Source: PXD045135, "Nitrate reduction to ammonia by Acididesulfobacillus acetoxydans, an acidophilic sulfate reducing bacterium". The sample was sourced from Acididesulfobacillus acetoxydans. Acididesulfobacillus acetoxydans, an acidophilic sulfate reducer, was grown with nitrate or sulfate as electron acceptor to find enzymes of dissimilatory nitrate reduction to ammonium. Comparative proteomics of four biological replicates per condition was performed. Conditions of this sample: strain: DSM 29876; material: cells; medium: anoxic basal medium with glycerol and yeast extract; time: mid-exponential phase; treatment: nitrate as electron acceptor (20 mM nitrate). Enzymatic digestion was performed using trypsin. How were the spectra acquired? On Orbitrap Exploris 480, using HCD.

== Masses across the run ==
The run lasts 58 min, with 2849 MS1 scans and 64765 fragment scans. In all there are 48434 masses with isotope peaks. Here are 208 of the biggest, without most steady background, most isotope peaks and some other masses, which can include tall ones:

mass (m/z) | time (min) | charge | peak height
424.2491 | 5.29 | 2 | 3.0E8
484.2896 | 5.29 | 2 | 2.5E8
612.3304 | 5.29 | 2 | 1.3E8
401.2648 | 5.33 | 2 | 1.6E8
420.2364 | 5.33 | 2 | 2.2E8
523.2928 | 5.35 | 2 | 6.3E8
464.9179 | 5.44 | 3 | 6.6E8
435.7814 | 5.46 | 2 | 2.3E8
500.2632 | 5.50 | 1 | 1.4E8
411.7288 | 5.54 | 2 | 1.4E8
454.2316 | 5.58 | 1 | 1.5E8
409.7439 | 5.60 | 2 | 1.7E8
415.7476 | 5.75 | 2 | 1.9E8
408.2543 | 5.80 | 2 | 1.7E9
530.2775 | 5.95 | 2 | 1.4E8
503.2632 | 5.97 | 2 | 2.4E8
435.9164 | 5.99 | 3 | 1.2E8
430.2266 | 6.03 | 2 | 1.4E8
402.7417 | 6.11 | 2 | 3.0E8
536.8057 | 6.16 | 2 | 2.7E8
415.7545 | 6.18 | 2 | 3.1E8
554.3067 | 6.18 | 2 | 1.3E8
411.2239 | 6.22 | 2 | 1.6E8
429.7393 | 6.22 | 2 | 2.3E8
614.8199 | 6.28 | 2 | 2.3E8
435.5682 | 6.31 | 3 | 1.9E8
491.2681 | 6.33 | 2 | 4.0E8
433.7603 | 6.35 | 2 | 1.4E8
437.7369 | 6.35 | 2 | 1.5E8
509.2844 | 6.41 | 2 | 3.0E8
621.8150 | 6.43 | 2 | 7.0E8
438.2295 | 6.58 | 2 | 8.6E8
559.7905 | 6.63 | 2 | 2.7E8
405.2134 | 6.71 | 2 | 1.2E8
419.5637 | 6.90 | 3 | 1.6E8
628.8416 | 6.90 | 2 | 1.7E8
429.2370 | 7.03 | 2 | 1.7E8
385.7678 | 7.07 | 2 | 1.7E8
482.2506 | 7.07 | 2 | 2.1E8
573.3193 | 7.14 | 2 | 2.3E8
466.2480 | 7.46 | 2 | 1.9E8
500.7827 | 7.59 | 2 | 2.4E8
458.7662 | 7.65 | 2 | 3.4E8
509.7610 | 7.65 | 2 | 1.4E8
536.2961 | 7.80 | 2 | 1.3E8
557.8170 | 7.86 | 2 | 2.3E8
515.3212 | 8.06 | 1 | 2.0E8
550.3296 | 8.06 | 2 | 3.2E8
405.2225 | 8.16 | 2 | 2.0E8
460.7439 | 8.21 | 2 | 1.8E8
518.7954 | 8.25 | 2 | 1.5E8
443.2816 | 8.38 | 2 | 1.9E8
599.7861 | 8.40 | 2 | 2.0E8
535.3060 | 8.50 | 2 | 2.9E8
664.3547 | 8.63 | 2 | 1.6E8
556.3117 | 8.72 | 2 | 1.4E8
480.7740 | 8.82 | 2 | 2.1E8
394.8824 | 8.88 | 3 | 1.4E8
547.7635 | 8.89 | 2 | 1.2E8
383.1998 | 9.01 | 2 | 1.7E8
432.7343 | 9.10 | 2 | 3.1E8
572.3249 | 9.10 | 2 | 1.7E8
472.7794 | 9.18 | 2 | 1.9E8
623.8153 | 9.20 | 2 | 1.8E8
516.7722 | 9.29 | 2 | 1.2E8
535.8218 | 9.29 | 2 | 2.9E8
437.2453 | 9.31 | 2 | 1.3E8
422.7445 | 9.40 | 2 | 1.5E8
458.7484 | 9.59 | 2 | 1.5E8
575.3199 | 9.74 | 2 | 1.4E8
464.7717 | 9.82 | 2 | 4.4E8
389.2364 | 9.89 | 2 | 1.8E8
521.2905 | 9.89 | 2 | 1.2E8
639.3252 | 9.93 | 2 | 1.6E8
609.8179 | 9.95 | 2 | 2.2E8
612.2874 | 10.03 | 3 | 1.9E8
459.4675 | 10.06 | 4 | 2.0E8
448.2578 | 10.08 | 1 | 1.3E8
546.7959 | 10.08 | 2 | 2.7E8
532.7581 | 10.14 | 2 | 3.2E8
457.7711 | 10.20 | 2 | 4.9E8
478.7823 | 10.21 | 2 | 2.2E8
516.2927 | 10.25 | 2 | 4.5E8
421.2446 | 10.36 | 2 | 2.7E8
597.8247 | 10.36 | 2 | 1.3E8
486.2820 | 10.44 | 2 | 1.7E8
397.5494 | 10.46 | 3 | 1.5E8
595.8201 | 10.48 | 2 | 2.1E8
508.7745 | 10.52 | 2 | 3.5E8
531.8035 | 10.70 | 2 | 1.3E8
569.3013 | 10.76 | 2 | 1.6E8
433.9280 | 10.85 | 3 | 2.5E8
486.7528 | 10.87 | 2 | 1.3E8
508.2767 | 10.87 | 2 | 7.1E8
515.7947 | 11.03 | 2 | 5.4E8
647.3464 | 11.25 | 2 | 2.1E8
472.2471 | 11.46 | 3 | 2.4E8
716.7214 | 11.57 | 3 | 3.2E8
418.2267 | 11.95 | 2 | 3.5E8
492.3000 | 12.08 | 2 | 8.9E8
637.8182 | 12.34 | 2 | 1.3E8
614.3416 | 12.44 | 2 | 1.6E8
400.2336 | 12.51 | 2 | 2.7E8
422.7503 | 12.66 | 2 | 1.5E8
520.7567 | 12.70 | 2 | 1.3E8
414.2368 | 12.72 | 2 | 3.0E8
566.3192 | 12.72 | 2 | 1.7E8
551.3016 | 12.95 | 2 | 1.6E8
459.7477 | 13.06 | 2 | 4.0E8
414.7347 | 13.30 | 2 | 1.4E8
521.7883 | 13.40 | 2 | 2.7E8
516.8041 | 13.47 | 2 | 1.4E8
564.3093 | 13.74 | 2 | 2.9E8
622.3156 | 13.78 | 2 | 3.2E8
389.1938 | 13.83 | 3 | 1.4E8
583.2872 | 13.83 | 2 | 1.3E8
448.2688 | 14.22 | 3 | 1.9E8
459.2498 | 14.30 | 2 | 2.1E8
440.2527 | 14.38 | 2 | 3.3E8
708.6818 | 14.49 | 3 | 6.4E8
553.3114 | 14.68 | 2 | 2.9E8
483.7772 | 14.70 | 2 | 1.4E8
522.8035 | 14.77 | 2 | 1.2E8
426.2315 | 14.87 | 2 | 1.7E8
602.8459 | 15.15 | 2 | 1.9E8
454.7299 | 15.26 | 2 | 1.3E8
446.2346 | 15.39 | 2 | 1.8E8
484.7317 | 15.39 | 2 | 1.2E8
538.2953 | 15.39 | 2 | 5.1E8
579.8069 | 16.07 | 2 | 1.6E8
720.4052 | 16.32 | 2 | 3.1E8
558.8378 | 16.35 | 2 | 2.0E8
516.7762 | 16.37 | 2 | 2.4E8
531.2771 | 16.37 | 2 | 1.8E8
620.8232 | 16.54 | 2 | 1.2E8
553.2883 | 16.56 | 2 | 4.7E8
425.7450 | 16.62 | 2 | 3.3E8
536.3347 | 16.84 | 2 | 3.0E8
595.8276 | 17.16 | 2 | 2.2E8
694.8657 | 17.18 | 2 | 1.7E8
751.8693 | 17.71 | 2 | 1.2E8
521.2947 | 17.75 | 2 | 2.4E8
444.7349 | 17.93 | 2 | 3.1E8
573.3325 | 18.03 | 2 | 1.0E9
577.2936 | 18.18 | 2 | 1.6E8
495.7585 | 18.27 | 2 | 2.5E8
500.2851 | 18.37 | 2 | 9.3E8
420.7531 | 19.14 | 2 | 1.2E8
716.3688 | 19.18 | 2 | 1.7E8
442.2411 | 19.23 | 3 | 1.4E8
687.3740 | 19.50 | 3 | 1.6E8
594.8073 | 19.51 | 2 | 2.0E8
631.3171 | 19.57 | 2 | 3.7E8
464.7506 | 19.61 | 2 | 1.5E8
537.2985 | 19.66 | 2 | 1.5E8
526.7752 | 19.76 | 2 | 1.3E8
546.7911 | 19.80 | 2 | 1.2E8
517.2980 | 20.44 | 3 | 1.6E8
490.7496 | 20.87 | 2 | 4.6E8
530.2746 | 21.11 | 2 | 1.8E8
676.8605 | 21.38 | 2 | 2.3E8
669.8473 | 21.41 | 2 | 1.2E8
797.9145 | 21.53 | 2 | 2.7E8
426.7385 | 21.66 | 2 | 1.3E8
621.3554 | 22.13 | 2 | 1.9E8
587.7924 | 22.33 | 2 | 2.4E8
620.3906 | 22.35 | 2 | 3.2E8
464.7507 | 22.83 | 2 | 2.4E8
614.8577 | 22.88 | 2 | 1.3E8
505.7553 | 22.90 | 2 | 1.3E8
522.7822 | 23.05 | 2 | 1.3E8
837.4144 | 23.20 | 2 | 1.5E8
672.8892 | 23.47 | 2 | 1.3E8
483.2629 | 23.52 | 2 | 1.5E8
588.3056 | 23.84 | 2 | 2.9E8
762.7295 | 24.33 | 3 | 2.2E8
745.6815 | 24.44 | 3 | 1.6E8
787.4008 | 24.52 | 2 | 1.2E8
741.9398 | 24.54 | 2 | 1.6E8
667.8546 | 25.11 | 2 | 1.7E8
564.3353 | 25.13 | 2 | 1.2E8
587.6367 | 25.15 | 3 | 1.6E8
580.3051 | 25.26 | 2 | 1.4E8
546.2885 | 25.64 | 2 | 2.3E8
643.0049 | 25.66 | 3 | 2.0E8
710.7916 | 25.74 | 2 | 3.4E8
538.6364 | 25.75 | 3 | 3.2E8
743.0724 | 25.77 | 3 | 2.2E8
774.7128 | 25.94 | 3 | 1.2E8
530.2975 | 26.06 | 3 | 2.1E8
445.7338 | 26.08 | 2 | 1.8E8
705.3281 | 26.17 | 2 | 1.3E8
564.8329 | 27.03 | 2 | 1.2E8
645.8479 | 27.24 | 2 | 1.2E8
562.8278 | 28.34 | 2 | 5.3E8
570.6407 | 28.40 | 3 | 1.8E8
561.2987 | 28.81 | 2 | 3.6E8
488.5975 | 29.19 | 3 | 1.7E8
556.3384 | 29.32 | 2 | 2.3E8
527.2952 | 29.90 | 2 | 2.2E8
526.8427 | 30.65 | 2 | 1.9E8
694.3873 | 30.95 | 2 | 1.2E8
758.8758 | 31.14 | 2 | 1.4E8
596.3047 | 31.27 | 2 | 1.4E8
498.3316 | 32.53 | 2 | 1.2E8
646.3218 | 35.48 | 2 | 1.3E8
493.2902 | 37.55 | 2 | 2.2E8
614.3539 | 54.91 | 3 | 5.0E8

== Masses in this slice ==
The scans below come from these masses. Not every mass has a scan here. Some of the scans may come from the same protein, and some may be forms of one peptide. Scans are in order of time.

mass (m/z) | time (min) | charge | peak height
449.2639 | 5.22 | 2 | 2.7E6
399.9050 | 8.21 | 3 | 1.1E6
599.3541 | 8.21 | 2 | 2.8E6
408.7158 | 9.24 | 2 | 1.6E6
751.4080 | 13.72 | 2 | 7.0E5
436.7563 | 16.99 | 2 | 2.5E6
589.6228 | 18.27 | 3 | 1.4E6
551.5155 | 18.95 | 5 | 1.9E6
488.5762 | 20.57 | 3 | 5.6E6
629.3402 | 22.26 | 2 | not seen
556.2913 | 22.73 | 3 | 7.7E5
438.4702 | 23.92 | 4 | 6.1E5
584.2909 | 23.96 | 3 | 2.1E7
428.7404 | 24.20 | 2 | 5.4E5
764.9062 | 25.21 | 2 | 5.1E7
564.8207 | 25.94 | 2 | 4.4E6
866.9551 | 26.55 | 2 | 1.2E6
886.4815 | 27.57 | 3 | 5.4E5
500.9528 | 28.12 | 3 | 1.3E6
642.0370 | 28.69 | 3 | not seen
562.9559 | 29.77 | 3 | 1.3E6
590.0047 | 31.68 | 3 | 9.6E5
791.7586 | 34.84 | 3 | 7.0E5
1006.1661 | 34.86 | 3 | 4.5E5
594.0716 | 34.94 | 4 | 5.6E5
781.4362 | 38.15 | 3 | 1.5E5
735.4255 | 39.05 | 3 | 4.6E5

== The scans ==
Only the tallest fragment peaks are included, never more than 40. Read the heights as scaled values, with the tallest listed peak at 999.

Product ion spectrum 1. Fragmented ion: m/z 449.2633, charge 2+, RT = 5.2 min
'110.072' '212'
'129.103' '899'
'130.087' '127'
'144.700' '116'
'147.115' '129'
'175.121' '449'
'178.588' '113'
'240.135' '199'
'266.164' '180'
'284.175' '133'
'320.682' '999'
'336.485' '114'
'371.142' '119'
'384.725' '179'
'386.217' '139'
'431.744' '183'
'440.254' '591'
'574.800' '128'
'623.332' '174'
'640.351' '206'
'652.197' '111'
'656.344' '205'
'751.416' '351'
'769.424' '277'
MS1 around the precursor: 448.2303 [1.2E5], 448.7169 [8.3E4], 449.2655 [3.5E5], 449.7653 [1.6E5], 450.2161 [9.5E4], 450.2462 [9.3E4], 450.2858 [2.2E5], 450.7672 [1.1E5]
Marked peaks: 110.07: immonium H, 129.10: y(1)-H2O, 130.09: y(1)-NH3, 147.12: y(1), 266.16: y(2)-H2O, 284.18: y(2), 440.25: precursor-H2O++, 656.34: y(5), 751.42: b(6), 769.42: y(6)
What it could be:
1. KLEKDHK, secure, 99%
From: Ribosome-recycling factor (frr, A0A8S0WHA8)

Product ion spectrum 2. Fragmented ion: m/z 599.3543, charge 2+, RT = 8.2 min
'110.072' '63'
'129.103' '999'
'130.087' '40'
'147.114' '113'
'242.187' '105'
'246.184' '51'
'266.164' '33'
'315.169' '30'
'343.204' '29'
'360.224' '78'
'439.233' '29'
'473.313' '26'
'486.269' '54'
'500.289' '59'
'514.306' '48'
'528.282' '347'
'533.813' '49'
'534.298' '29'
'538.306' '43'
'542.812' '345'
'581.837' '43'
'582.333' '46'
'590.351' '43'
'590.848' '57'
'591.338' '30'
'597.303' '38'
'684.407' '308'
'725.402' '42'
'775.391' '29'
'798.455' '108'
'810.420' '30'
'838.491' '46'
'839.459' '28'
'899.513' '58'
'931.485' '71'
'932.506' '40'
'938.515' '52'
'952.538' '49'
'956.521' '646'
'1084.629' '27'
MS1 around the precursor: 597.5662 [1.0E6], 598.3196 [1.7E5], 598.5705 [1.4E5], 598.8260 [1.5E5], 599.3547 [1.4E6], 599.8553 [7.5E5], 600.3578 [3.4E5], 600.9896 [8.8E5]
Marked peaks: 129.10: y(1)-H2O, 130.09: y(1)-NH3, 147.11: y(1), 242.19: b(2), 246.18: y(2), 343.20: y(3)-NH3, 360.22: y(3), 439.23: internal NPNI, 473.31: y(4), 514.31: b(5), 533.81: y(10)-H2O++, 534.30: y(10)-NH3++, 538.31: internal PNINV, 542.81: y(10)++, 590.35: precursor-H2O++, 590.85: precursor-NH3++, 684.41: y(6), 725.40: b(7), 798.46: y(7), 838.49: b(8), 899.51: y(8), 938.52: y(9)-H2O, 952.54: b(9), 956.52: y(9), 1084.63: y(10)
What it could be:
1. LKGTNPNINVK, secure, 99%
From: YbbR protein (DEACI_1003, A0A8S0X3T2)

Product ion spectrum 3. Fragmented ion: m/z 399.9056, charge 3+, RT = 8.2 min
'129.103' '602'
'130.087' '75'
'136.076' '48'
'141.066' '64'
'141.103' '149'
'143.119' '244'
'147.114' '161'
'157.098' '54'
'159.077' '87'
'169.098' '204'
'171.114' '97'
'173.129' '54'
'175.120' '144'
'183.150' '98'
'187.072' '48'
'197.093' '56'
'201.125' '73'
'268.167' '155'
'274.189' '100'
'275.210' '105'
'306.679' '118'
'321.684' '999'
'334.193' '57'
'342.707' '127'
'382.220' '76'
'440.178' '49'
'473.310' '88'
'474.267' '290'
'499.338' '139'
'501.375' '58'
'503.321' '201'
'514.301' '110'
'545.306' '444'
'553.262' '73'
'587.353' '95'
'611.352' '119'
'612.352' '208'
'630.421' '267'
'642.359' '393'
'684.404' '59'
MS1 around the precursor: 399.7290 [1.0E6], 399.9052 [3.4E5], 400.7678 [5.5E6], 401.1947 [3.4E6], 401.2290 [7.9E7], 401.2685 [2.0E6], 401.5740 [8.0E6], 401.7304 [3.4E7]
Same neutral mass as scan 2, in a different charge state and at about the same time. Shared peaks include that scan's b(5), y(1), y(4) and y(6).
Marked peaks: 129.10: y(1)-H2O, 130.09: y(1)-NH3, 141.10: b(3)-H2O++, 147.11: y(1), 334.19: y(6)-NH3++, 342.71: y(6)++, 473.31: y(4), 514.30: b(5), 587.35: y(5), 611.35: b(6), 684.40: y(6)
What it could be:
1. LKGTNPNINVK, probable, 90%
From: YbbR protein (DEACI_1003, A0A8S0X3T2)

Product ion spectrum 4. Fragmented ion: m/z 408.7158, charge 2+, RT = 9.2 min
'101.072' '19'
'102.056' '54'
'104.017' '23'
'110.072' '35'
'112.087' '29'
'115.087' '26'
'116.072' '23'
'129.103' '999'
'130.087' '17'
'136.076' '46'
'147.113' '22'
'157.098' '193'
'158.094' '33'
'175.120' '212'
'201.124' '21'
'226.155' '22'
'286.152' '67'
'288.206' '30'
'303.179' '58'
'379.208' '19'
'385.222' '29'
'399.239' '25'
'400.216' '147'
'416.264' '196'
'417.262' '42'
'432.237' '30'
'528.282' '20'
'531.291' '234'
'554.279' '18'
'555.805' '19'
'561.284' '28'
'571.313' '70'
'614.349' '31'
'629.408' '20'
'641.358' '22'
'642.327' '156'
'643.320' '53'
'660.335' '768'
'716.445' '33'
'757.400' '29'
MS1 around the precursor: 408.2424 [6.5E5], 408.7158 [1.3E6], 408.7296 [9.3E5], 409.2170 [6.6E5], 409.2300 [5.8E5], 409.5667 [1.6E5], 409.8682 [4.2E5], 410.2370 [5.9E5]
Marked peaks: 101.07: immonium Q, 102.06: immonium E, 112.09: immonium R-NH3, 129.10: a(2), 157.10: b(2), 158.09: y(1)-NH3, 175.12: y(1), 286.15: y(2)-NH3, 303.18: y(2), 399.24: y(3)-NH3, 416.26: y(3), 531.29: y(4), 642.33: y(5)-H2O, 660.34: y(5)
What it could be:
1. GVEDLQR, secure, 99%
From: Probable cell division protein WhiA (whiA, A0A8S0W1P9)

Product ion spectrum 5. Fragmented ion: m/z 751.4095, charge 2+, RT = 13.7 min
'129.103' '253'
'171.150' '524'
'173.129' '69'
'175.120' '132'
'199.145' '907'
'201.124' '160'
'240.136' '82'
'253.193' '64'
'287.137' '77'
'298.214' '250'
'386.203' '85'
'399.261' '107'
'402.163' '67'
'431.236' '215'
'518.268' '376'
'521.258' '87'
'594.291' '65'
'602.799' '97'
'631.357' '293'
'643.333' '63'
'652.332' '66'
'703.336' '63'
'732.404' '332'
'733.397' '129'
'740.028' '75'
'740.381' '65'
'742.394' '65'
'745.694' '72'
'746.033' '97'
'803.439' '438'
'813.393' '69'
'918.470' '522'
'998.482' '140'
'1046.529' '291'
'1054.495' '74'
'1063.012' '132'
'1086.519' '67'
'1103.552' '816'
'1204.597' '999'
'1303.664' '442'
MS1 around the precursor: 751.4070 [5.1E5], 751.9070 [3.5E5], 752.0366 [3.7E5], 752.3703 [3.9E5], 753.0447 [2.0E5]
Marked peaks: 171.15: a(2), 173.13: internal VT-CO, 175.12: y(1), 199.15: b(2), 201.12: internal VT, 287.14: internal TGQ, 298.21: b(3), 386.20: internal VTGQ, 399.26: b(4), 402.16: internal TGQD, 431.24: y(4), 518.27: y(5), 594.29: y(12)-NH3++, 602.80: y(12)++, 631.36: y(6), 643.33: y(13)-H2O++, 652.33: y(13)++, 732.40: y(7), 742.39: precursor-H2O++, 803.44: y(8), 918.47: y(9), 1046.53: y(10), 1086.52: y(11)-NH3, 1103.55: y(11), 1204.60: y(12), 1303.66: y(13)
What it could be:
1. VVVTGQDATLSGAQR, secure, 99%
From: D-xylose-binding periplasmic protein (DEACI_2805, A0A8S0XCH0)

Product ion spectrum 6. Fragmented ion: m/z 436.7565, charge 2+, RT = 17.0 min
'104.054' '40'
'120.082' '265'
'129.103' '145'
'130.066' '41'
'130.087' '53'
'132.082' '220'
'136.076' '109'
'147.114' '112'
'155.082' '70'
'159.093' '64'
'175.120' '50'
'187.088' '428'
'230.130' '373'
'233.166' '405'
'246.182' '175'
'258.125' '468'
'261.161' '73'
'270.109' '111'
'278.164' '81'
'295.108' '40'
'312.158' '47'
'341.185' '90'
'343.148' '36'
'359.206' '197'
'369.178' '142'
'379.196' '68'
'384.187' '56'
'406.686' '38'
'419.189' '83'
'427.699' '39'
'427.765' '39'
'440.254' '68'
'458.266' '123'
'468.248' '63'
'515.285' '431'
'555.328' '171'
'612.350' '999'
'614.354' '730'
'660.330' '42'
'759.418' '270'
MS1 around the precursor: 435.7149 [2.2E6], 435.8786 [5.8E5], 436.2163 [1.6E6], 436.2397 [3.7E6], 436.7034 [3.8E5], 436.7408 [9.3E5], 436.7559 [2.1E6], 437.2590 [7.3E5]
Marked peaks: 120.08: immonium F, 175.12: y(1), 233.17: a(2), 261.16: b(2), 278.16: y(5)++, 359.21: y(3), 555.33: y(5), 612.35: y(6), 759.42: y(7)
What it could be:
1. IFGPVPSR, secure, 99%
From: Aldolase-type TIM barrel (DEACI_4111, A0A8S0W5L8)

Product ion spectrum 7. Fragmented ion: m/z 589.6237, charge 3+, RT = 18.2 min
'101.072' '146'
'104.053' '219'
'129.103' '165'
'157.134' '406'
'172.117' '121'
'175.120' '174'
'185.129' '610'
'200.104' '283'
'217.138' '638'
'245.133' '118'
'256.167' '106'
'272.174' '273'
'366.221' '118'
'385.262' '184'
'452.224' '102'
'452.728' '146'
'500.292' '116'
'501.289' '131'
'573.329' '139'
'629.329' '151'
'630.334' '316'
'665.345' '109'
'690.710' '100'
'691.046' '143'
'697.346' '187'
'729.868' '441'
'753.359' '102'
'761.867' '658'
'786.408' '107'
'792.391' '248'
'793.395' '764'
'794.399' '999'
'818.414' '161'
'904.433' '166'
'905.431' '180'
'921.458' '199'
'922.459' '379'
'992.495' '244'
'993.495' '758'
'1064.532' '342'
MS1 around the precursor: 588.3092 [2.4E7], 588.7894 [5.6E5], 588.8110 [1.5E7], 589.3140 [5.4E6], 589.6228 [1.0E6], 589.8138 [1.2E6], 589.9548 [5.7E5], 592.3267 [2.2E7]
Marked peaks: 104.05: immonium M, 175.12: y(1), 217.14: a(2), 245.13: b(2), 665.35: y(11)-CH4SO++, 697.35: y(11)++, 729.87: y(12)-CH4SO++, 753.36: y(12)-NH3++, 761.87: y(12)++, 786.41: y(13)-CH4SO++, 818.41: y(13)++
What it could be:
1. MIEDVLKDSEERM[+15.9949]R, probable, 90%
From: Ribosome-recycling factor (frr, A0A8S0WHA8)

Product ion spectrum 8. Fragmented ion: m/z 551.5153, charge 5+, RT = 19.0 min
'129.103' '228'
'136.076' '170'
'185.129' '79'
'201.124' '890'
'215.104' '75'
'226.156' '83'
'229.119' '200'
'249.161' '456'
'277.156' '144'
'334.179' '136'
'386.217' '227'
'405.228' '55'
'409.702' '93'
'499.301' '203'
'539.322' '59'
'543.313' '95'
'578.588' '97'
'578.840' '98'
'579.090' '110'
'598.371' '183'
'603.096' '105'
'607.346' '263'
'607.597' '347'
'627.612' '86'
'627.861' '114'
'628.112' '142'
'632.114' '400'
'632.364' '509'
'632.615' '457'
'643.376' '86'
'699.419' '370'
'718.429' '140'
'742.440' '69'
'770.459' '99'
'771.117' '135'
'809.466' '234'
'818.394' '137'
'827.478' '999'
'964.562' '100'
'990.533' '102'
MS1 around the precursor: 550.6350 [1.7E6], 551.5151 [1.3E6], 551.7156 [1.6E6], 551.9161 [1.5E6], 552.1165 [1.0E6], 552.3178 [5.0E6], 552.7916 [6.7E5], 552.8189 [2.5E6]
Marked peaks: no ion series assigned
What it could be: not identified
Some peaks fit a peptide that may have been co-isolated: LYGATVIPNR, charge 2, m/z 552.32; its peaks: 277.16: b(2), 334.18: b(3), 386.22: y(3), 499.30: y(4), 598.37: y(5), 699.42: y(6), 827.48: y(8), 990.53: y(9)

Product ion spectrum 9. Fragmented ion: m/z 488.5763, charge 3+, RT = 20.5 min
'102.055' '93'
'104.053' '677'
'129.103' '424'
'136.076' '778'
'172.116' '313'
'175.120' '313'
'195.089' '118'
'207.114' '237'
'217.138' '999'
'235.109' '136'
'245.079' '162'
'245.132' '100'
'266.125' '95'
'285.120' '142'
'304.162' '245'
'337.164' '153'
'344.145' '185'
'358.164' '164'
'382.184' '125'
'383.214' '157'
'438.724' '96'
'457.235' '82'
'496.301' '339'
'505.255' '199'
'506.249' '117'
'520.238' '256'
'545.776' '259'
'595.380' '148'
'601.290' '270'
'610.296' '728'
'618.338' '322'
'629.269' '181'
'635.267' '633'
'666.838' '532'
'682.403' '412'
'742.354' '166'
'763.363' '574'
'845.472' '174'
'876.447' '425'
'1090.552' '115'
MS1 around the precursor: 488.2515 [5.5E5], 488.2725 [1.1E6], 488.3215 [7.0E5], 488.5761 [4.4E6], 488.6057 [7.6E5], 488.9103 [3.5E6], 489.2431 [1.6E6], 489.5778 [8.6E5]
Compared with scan 7, the neutral mass is about 303.14 Da lighter. The peaks in common include that scan's b(2) and y(1). Shifted by that mass, divided by the ion's charge: that scan's y(11)++ to 545.78 (y(9)++ here), y(12)++ to 610.30 (y(10)++ here), y(13)++ to 666.84 (y(11)++ here).
Marked peaks: 102.06: immonium E, 104.05: immonium M, 175.12: y(1), 217.14: a(2), 245.08: internal ED, 245.13: b(2), 304.16: y(2), 344.15: internal EDV, 358.16: internal IED, 382.18: y(6)++, 438.72: y(7)++, 457.24: internal IEDV, 520.24: y(4), 545.78: y(9)++, 601.29: y(10)-H2O++, 610.30: y(10)++, 635.27: y(5), 666.84: y(11)++, 763.36: y(6), 876.45: y(7), 1090.55: y(9)
What it could be:
1. MIEDVLKDSEER, secure, 99%
From: Ribosome-recycling factor (frr, A0A8S0WHA8)
Probably mixed in: GHAAPALYSVLAHR, charge 3, m/z 488.27; its peaks: 195.09: b(2), 266.13: b(3), 337.16: b(4), 383.21: y(3), 496.30: y(4), 505.26: b(6), 618.34: b(7), 682.40: y(6)

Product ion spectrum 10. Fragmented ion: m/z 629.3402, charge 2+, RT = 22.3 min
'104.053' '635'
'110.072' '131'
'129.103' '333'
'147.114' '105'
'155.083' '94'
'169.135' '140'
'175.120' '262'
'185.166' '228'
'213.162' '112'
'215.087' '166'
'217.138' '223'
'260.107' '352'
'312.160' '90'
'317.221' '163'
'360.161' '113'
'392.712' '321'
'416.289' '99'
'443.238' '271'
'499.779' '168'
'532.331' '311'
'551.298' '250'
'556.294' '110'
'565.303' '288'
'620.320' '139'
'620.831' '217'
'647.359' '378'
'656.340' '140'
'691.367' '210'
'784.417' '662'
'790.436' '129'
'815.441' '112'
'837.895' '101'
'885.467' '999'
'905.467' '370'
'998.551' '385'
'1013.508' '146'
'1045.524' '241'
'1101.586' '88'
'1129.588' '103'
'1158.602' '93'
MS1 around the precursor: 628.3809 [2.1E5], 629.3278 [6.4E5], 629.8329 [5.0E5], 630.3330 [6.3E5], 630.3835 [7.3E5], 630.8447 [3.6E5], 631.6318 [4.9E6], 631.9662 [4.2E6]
Marked peaks: 129.10: a(2), 147.11: y(1), 551.30: y(11)++, 620.83: precursor-NH3++, 691.37: y(7), 790.44: y(8), 905.47: y(9), 1101.59: y(11), 1158.60: y(12)
What it could be:
1. VGPVDVSGLTADK, secure, 99%
From: YbbR protein (DEACI_1003, A0A8S0X3T2)
Probably mixed in: GAMLTHDMLLR, charge 2, m/z 629.33; its peaks: 175.12: y(1), 260.11: b(3), 532.33: y(4), 647.36: y(5), 784.42: y(6), 885.47: y(7), 998.55: y(8), 1129.59: y(9)

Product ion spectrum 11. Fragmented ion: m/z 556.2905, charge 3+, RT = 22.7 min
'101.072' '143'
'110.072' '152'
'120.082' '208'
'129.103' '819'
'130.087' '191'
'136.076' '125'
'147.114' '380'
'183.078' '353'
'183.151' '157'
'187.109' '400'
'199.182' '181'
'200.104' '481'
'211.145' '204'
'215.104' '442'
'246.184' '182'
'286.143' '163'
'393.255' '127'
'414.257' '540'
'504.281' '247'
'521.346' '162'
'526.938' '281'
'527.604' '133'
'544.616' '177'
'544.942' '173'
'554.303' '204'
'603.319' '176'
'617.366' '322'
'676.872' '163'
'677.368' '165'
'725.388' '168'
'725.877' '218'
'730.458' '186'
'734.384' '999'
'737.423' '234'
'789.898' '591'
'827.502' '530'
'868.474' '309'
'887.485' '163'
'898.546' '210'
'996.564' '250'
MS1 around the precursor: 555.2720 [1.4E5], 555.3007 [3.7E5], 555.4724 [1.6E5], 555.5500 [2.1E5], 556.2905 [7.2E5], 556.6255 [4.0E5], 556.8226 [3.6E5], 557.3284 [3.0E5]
Marked peaks: 101.07: immonium Q, 120.08: immonium F, 129.10: y(1)-H2O, 130.09: y(1)-NH3, 147.11: y(1), 183.08: b(2)-NH3, 200.10: b(2), 246.18: y(2), 393.26: y(3), 521.35: y(4), 554.30: y(9)-NH3++, 676.87: y(11)++, 677.37: y(11)++ isotope, 725.39: y(12)-H2O++, 725.88: y(12)-NH3++, 734.38: y(12)++, 737.42: y(6), 789.90: y(13)-NH3++, 868.47: y(7), 996.56: y(8)
What it could be:
1. AQDDLQKMTDKFVK, secure, 99%
From: Ribosome-recycling factor (frr, A0A8S0WHA8)

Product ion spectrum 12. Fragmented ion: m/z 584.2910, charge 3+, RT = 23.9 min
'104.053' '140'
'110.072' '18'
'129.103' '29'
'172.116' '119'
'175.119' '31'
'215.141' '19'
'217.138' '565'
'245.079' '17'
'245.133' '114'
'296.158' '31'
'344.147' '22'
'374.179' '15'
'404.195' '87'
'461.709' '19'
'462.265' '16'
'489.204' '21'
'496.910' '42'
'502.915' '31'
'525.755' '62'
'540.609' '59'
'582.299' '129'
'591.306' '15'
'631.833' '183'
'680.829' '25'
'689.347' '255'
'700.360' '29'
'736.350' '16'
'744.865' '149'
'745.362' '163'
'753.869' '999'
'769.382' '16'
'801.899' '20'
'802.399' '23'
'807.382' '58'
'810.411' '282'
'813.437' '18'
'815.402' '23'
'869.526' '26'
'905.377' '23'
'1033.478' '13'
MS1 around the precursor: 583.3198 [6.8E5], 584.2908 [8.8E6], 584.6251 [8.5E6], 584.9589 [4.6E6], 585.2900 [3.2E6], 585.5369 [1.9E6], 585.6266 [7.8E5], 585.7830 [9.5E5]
Compared with scan 7, the neutral mass is about 16.00 Da lighter. Recurring here: scan 7's b(2) and y(1). Shifted by that mass, divided by the ion's charge: scan 7's y(11)++ to 689.35, y(12)++ to 753.87, y(13)++ to 810.41.
Marked peaks: 104.05: immonium M, 175.12: y(1), 217.14: a(2), 245.08: internal ED, 245.13: b(2), 296.16: y(4)++, 344.15: internal EDV, 374.18: b(3), 404.20: y(6)++, 461.71: y(7)++, 462.27: y(3), 489.20: b(4), 502.92: y(12)+++, 525.76: y(8)++, 540.61: y(13)+++, 582.30: y(9)++, 591.31: y(4), 631.83: y(10)++, 680.83: y(11)-NH3++, 689.35: y(11)++, 744.87: y(12)-H2O++, 745.36: y(12)-NH3++, 753.87: y(12)++, 801.90: y(13)-NH3++, 802.40: y(13)-NH3++ isotope, 807.38: y(6), 810.41: y(13)++, 905.38: y(7)-NH3, 1033.48: y(8)-NH3
What it could be:
1. MIEDVLKDSEERMR, secure, 99%
From: Ribosome-recycling factor (frr, A0A8S0WHA8)

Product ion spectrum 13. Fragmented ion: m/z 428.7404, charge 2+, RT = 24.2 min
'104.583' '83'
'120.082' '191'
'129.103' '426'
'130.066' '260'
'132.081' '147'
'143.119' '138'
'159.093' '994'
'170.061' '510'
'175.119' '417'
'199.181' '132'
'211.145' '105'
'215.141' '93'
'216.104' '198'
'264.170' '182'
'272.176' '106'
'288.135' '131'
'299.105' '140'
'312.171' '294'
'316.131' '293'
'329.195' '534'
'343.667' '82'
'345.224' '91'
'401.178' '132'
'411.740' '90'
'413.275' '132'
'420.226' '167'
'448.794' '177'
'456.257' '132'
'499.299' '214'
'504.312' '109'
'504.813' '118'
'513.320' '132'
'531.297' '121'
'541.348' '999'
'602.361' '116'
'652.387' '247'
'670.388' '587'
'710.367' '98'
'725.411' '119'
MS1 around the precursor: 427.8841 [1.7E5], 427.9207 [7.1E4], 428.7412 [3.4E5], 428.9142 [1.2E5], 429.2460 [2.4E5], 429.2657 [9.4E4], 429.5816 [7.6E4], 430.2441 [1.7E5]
Marked peaks: no ion series assigned
What it could be: unknown

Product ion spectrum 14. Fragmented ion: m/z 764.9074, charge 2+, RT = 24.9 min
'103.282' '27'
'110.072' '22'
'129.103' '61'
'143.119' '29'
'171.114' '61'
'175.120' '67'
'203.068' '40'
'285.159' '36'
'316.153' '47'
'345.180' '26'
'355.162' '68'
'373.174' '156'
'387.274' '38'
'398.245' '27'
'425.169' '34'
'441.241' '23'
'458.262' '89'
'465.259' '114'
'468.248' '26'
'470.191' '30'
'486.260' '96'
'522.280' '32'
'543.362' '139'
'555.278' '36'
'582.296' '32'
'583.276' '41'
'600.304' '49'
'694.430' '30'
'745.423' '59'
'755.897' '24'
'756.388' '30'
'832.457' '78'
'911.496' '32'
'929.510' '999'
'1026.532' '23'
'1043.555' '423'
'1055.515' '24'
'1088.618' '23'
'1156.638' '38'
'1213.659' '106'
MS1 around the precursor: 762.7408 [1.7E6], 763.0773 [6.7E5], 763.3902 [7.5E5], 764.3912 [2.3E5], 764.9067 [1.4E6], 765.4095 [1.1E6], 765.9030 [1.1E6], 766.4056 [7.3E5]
Marked peaks: 143.12: internal LG-CO, 171.11: internal LG, 175.12: y(1), 203.07: b(2), 285.16: internal GLN, 316.15: b(3), 345.18: a(4), 355.16: b(4)-H2O, 373.17: b(4), 387.27: y(3), 398.25: internal LGLN, 458.26: a(5), 465.26: y(9)++, 468.25: b(5)-H2O, 486.26: b(5), 522.28: y(10)++, 543.36: y(5), 582.30: b(6)-H2O, 583.28: b(6)-NH3, 600.30: b(6), 745.42: y(7), 755.90: precursor-H2O++, 756.39: precursor-NH3++, 832.46: y(8), 911.50: y(9)-H2O, 929.51: y(9), 1026.53: y(10)-NH3, 1043.56: y(10), 1156.64: y(11), 1213.66: y(12)
What it could be:
1. SDLGLNPSSDGVVIR, secure, 99%
From: Ribosome-recycling factor (frr, A0A8S0WHA8)

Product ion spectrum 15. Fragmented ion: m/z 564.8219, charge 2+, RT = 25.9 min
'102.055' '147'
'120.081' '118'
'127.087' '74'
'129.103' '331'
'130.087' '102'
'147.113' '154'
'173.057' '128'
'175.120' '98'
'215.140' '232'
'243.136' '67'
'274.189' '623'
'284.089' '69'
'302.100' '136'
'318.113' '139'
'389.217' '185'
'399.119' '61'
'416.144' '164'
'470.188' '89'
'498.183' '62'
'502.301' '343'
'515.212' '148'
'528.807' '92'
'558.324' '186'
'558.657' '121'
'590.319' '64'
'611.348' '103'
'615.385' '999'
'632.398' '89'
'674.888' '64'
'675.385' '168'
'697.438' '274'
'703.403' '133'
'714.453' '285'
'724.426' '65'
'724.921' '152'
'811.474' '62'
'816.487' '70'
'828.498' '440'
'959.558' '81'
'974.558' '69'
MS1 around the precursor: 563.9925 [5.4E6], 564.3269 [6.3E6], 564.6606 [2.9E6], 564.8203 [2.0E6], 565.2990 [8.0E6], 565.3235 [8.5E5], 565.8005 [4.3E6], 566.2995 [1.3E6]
Marked peaks: 102.06: immonium E, 127.09: a(2), 129.10: y(1)-H2O, 130.09: y(1)-NH3, 147.11: y(1), 590.32: y(5), 703.40: y(6), 816.49: y(7), 974.56: y(9)
What it could be:
1. GPGTILSELNK, probable, 90%
From: YbbR protein (DEACI_1003, A0A8S0X3T2)
Probably mixed in: DGENVLLDVR, charge 2, m/z 565.30; its peaks: 173.06: b(2), 175.12: y(1), 274.19: y(2), 302.10: b(3), 389.22: y(3), 416.14: b(4), 502.30: y(4), 515.21: b(5), 615.39: y(5), 714.45: y(6), 828.50: y(7)

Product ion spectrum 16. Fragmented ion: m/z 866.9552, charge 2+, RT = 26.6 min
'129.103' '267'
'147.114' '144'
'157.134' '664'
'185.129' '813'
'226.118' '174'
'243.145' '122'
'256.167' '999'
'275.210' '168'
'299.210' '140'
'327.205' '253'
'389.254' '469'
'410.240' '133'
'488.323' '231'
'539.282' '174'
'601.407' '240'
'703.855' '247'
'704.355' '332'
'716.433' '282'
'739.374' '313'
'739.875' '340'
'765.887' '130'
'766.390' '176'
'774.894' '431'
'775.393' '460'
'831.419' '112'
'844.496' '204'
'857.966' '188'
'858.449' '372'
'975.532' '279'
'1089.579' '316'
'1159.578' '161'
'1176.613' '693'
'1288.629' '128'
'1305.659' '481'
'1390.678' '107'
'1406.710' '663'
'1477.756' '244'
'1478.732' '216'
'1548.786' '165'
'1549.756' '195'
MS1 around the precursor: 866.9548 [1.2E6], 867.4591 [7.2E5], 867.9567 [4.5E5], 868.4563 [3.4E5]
Marked peaks: no ion series assigned
What it could be: no peptide assigned

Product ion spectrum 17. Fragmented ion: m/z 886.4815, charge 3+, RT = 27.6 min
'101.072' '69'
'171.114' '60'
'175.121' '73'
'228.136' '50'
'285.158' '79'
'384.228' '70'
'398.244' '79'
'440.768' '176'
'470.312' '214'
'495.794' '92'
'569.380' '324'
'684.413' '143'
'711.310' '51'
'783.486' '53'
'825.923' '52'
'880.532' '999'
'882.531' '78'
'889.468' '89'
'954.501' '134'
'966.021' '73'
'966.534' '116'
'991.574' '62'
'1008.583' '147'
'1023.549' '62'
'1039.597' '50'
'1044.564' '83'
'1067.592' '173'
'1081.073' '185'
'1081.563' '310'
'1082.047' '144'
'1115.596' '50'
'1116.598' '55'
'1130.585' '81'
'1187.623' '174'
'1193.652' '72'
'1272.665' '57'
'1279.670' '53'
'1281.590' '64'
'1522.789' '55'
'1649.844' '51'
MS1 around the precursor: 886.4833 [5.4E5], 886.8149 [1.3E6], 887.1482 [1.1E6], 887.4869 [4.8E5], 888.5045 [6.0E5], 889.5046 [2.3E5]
Marked peaks: 101.07: immonium Q, 171.11: b(2), 175.12: y(1), 228.14: internal IN, 285.16: internal GIN, 384.23: internal GINV, 398.24: b(4), 440.77: y(8)++, 470.31: y(4), 495.79: y(9)-H2O++, 569.38: y(5), 684.41: y(6), 783.49: y(7), 880.53: y(8), 889.47: b(17)++, 954.50: b(9), 966.02: y(18)++, 991.57: y(9)-NH3, 1008.58: y(9), 1023.55: y(19)++, 1039.60: a(10), 1067.59: b(10), 1081.07: y(20)++, 1130.59: y(21)++, 1187.62: y(22)++, 1193.65: y(11), 1272.67: y(24)++, 1279.67: b(12), 1649.84: b(16)
What it could be:
1. IGINVDDARIPDNAGQQPVDVPVVR, secure, 99%
From: Pyrrolidone-carboxylate peptidase (pcp, A0A8S0WKR0)

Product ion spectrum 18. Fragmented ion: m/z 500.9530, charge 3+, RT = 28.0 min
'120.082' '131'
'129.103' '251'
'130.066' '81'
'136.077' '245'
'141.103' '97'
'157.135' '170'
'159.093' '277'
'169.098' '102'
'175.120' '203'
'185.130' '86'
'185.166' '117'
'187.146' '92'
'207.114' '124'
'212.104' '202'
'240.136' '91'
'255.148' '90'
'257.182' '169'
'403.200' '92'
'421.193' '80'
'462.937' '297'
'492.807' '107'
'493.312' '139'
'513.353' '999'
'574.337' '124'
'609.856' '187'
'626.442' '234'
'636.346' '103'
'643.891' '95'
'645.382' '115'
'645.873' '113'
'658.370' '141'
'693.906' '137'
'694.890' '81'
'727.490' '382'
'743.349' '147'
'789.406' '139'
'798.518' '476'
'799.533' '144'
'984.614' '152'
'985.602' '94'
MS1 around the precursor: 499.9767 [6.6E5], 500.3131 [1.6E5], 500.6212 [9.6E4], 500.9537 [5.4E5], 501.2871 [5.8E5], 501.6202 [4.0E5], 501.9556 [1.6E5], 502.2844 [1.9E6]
Marked peaks: 136.08: immonium Y, 141.10: internal PA-CO, 159.09: immonium W, 169.10: internal PA, 175.12: y(1), 212.10: b(3), 240.14: internal PAA, 257.18: y(4)++, 403.20: internal PAAY, 421.19: internal AYW, 462.94: y(12)+++, 492.81: y(8)++, 513.35: y(4), 574.34: y(9)++, 609.86: y(10)++, 626.44: y(5), 645.38: y(11)++, 693.91: y(12)++, 727.49: y(6), 798.52: y(7), 984.61: y(8)
What it could be:
1. GGPAAYWATLPLKR, secure, 99%
From: Pyrrolidone-carboxylate peptidase (pcp, A0A8S0WKR0)

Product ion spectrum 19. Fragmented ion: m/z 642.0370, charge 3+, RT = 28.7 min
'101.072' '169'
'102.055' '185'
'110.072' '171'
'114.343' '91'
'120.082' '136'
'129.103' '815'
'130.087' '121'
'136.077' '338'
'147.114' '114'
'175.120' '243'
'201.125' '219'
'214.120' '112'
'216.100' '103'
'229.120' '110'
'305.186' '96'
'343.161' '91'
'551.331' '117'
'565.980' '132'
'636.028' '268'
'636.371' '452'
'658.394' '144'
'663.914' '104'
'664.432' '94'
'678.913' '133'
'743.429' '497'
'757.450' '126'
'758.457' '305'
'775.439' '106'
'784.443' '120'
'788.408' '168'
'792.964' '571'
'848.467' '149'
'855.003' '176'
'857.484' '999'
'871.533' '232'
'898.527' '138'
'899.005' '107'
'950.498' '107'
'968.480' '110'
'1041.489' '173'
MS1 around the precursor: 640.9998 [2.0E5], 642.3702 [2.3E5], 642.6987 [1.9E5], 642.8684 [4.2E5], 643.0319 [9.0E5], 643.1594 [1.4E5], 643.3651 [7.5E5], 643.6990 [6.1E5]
Marked peaks: 101.07: a(1), 102.06: immonium E, 175.12: y(1), 216.10: b(2), 551.33: y(15)+++, 636.03: precursor-H2O+++, 636.37: precursor-NH3+++, 663.91: y(12)++, 758.46: y(7), 855.00: y(16)++, 871.53: y(8), 898.53: y(17)++
What it could be:
1. QSGPEVVDKLLGEGLVKR, probable, 90%
From: Aldolase-type TIM barrel (DEACI_4111, A0A8S0W5L8)

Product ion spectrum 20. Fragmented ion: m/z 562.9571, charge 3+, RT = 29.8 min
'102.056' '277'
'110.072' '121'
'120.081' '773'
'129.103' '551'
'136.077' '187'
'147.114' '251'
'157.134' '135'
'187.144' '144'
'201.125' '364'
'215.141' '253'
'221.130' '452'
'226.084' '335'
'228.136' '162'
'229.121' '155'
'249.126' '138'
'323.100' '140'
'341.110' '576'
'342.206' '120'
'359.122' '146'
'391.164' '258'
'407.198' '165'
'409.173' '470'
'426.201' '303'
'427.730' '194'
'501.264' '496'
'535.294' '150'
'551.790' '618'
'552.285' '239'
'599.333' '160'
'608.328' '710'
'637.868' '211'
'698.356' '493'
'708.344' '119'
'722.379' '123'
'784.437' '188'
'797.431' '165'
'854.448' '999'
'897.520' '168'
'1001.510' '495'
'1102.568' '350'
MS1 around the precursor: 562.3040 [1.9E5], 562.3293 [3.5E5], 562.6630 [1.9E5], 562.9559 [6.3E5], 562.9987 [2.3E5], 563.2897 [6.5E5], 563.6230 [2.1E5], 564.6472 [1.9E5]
Marked peaks: 102.06: a(1), 120.08: immonium F, 129.10: y(1)-H2O, 136.08: immonium Y, 147.11: y(1), 187.14: internal LT-CO, 201.13: internal DI-CO, 215.14: internal LT, 221.13: internal TF-CO, 226.08: b(2)-H2O, 229.12: internal DI, 249.13: internal TF, 341.11: b(3)-H2O, 342.21: internal DIL, 359.12: b(3), 407.20: y(3), 427.73: y(7)++, 501.26: y(8)++, 535.29: y(4), 551.79: y(9)++, 599.33: y(10)-H2O++, 608.33: y(10)++, 698.36: y(5), 722.38: y(12)++, 797.43: y(6), 854.45: y(7), 1001.51: y(8), 1102.57: y(9)
What it could be:
1. ENDILTFGVYKMEK, secure, 99%
From: Pyridoxal 5'-phosphate synthase (DEACI_1731, A0A8S0WQF2)

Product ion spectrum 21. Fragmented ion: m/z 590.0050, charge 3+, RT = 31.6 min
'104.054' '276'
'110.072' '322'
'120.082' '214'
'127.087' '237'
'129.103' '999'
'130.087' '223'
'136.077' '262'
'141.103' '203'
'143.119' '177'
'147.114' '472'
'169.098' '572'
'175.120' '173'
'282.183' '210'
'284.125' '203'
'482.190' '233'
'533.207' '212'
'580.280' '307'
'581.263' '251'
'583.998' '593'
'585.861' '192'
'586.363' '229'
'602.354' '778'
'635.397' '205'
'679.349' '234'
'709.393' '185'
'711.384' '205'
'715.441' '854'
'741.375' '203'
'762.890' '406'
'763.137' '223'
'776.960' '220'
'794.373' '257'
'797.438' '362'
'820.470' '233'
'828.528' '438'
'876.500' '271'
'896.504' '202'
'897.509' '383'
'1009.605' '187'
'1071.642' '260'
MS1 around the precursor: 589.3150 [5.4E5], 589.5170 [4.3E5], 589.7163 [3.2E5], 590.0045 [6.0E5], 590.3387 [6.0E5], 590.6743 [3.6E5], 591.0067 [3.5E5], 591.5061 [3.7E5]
Relative to scan 19, this peptide measures about 156.10 Da lighter. Moved by the same mass, divided by the ion's charge: that scan's y(7) to 602.35 (y(6) here), y(8) to 715.44 (y(7) here), y(12)++ to 585.86 (y(11)++ here), y(16)++ to 776.96 (y(15)++ here), y(17)++ to 820.47 (y(16)++ here).
Marked peaks: 129.10: y(1)-H2O, 130.09: y(1)-NH3, 147.11: y(1), 284.13: internal GPE, 482.19: b(5)-NH3, 580.28: b(6)-H2O, 581.26: b(6)-NH3, 584.00: precursor-H2O+++, 585.86: y(11)++, 586.36: y(11)++ isotope, 602.35: y(6), 635.40: y(12)++, 679.35: b(7)-H2O, 715.44: y(7), 776.96: y(15)++, 794.37: b(8)-H2O, 820.47: y(16)++, 828.53: y(8), 1071.64: y(10)
What it could be:
1. QSGPEVVDKLLGEGLVK, secure, 99%
From: Aldolase-type TIM barrel (DEACI_4111, A0A8S0W5L8)

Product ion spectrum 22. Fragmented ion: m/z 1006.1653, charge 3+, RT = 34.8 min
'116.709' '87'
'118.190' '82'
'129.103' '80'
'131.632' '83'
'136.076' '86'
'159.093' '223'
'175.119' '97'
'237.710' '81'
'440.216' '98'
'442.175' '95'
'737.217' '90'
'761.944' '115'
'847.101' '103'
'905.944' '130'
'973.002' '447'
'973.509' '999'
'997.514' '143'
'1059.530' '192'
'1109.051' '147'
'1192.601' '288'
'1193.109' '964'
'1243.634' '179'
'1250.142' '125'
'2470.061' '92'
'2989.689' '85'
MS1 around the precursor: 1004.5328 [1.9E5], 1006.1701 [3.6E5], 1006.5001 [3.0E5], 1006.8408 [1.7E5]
Marked peaks: 136.08: immonium Y, 159.09: immonium W, 175.12: y(1), 440.22: internal PAVGD, 442.18: b(4)-H2O, 973.51: y(18)++, 1059.53: y(20)++, 1109.05: y(21)++, 1193.11: y(23)++, 1243.63: y(24)++
What it could be:
1. DASWATPAVGDPGYGEVEGGKN[+0.9840]GWQIVVR, uncertain, 40%
From: Pyrrolidone-carboxylate peptidase (pcp, A0A8S0WKR0), if the peptide is right

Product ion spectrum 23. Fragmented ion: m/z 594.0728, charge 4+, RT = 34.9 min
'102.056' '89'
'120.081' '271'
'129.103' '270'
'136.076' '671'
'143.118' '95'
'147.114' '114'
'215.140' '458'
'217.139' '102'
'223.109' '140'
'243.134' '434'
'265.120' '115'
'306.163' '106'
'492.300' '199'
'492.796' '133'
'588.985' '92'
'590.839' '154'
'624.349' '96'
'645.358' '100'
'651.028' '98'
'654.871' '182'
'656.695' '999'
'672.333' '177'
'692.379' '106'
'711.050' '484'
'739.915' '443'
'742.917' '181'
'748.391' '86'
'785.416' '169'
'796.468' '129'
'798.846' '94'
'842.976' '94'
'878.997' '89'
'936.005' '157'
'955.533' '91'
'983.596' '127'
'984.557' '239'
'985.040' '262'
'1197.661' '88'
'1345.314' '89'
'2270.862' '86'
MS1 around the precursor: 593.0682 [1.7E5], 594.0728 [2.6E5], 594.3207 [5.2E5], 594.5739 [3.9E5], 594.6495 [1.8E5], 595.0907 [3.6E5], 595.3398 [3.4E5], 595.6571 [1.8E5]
Marked peaks: 102.06: immonium E, 129.10: y(1)-H2O, 136.08: immonium Y, 147.11: y(1), 215.14: a(2), 243.13: b(2), 624.35: y(17)+++, 656.70: y(18)+++, 711.05: y(19)+++, 742.92: y(13)++, 842.98: y(15)++, 936.01: y(17)++
What it could be:
1. LEYPDASLKELGEMLRPQVGK, probable, 90%
From: Probable cell division protein WhiA (whiA, A0A8S0W1P9)

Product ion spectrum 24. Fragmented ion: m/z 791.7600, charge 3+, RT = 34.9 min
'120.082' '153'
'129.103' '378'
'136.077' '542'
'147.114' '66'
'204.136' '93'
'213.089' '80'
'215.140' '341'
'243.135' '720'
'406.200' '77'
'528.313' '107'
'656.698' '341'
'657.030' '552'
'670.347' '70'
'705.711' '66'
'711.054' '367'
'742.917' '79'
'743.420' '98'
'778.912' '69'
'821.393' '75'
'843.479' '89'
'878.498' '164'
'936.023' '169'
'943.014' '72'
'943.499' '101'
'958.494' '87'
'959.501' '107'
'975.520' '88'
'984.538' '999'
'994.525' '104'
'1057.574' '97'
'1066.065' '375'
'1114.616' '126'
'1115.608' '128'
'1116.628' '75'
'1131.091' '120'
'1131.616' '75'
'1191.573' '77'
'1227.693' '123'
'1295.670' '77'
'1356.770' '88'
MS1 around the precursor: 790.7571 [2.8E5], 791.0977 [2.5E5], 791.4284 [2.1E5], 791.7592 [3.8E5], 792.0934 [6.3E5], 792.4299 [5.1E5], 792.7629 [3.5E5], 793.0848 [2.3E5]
The same neutral mass as scan 23, in a different charge state and at about the same time. Shared peaks include scan 23's b(2), y(1), y(13)++, y(17)++, y(18)+++ and y(19)+++.
Marked peaks: 129.10: y(1)-H2O, 136.08: immonium Y, 147.11: y(1), 204.14: y(2), 213.09: internal PD, 215.14: a(2), 243.14: b(2), 406.20: b(3), 528.31: y(5), 656.70: y(18)+++, 657.03: y(18)+++ isotope, 670.35: y(12)-NH3++, 711.05: y(19)+++, 742.92: y(13)++, 743.42: y(13)++ isotope, 878.50: y(16)++, 936.02: y(17)++, 975.52: y(18)-H2O++, 984.54: y(18)++, 1057.57: y(9), 1066.07: y(19)++, 1114.62: y(10), 1227.69: y(11)
What it could be:
1. LEYPDASLKELGEMLRPQVGK, secure, 99%
From: Probable cell division protein WhiA (whiA, A0A8S0W1P9)

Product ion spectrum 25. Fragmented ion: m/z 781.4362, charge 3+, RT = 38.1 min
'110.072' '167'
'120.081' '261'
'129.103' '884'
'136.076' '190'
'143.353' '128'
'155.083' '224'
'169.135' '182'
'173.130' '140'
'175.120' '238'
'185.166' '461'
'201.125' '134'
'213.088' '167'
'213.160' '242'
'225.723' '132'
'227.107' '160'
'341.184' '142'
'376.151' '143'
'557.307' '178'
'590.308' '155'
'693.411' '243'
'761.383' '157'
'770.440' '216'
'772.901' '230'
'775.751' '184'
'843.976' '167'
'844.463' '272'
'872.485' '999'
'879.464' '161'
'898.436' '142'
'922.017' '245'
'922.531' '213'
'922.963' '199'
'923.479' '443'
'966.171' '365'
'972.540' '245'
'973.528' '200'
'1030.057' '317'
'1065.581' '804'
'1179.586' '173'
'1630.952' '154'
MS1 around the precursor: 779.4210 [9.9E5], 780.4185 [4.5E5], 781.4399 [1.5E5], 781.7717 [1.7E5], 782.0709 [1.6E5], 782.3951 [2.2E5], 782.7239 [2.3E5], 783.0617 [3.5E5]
Marked peaks: 120.08: immonium F, 173.13: internal TV-CO, 175.12: y(1), 185.17: a(2), 201.13: internal TV, 213.16: b(2), 770.44: y(14)++, 843.98: y(15)++, 872.49: y(16)++, 922.02: y(17)++, 972.54: y(18)++, 1030.06: y(19)++, 1065.58: y(20)++
What it could be:
1. LVADTVGFTSLPEALRQVAQAR, probable, 90%
From: Probable cell division protein WhiA (whiA, A0A8S0W1P9)

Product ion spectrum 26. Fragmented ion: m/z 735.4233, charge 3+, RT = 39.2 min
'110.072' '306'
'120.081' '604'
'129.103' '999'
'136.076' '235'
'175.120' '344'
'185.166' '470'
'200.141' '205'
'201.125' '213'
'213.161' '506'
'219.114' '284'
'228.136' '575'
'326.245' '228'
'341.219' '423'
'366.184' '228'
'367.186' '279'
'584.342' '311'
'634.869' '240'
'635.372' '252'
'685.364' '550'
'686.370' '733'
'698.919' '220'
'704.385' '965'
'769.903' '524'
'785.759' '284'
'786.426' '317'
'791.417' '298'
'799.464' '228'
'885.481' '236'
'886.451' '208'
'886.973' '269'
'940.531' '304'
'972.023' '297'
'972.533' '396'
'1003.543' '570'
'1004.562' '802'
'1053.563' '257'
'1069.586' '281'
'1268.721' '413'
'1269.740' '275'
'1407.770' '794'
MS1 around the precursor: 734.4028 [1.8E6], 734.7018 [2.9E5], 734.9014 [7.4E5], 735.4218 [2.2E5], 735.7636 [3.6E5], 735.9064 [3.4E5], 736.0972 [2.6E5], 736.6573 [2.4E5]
Marked peaks: 110.07: immonium H, 175.12: y(1), 185.17: a(2), 213.16: b(2), 326.25: b(3), 341.22: internal ILN, 704.39: y(12)++, 769.90: y(13)++, 940.53: y(8), 1069.59: y(9), 1407.77: y(12)
What it could be:
1. LVILNLMPAK[+42.0106]EATETHLLR, probable, 90%
From: Homoserine O-acetyltransferase (metAA, A0A8S0VXQ6)

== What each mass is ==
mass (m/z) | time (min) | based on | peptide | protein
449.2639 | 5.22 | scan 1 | KLEKDHK | frr
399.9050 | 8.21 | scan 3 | LKGTNPNINVK | YbbR protein (A0A8S0X3T2)
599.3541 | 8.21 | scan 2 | LKGTNPNINVK | YbbR protein (A0A8S0X3T2)
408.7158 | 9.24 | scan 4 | GVEDLQR | whiA
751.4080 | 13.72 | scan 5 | VVVTGQDATLSGAQR | D-xylose-binding periplasmic protein (A0A8S0XCH0)
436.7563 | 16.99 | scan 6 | IFGPVPSR | Aldolase-type TIM barrel (A0A8S0W5L8)
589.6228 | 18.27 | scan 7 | MIEDVLKDSEERM[+15.9949]R | frr
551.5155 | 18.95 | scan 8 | not assigned | -
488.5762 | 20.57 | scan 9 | MIEDVLKDSEER | frr
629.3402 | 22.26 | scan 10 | VGPVDVSGLTADK | YbbR protein (A0A8S0X3T2)
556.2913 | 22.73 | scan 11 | AQDDLQKMTDKFVK | frr
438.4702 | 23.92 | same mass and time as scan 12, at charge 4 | MIEDVLKDSEERMR | frr
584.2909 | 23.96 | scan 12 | MIEDVLKDSEERMR | frr
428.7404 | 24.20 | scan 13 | not assigned | -
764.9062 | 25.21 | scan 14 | SDLGLNPSSDGVVIR | frr
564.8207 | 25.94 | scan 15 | GPGTILSELNK | YbbR protein (A0A8S0X3T2)
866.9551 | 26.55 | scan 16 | not assigned | -
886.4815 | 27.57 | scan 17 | IGINVDDARIPDNAGQQPVDVPVVR | pcp
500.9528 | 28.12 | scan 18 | GGPAAYWATLPLKR | pcp
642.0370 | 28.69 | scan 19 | QSGPEVVDKLLGEGLVKR | Aldolase-type TIM barrel (A0A8S0W5L8)
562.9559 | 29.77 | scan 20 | ENDILTFGVYKMEK | Pyridoxal 5'-phosphate synthase (A0A8S0WQF2)
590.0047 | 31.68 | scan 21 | QSGPEVVDKLLGEGLVK | Aldolase-type TIM barrel (A0A8S0W5L8)
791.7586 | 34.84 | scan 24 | LEYPDASLKELGEMLRPQVGK | whiA
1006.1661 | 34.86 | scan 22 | DASWATPAVGDPGYGEVEGGKN[+0.9840]GWQIVVR (only a guess) | pcp, if the peptide is right
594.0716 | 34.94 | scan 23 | LEYPDASLKELGEMLRPQVGK | whiA
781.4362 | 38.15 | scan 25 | LVADTVGFTSLPEALRQVAQAR | whiA
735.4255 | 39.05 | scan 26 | LVILNLMPAK[+42.0106]EATETHLLR | metAA

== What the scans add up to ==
- Scans 1, 7, 9, 11, 12 and 14: 5 peptides of Ribosome-recycling factor (frr, A0A8S0WHA8). These scans cover residues 1-14, 85-99, 141-147 and 156-169 of its 185 residues.
- Scans 2, 3, 10 and 15: 3 peptides of YbbR protein (DEACI_1003, A0A8S0X3T2). These scans cover residues 67-77, 157-167 and 273-285 of its 409 residues.
- Scans 4, 23, 24 and 25: 3 peptides of Probable cell division protein WhiA (whiA, A0A8S0W1P9). These scans cover residues 95-101 and 248-290 of its 326 residues.
- Scans 6, 19 and 21: 3 peptides of Aldolase-type TIM barrel (DEACI_4111, A0A8S0W5L8). These scans cover residues 11-18 and 289-306 of its 319 residues.
- Scans 17 and 18: 2 peptides of Pyrrolidone-carboxylate peptidase (pcp, A0A8S0WKR0). These scans cover residues 147-185 of its 280 residues. Scan 22 may belong here too.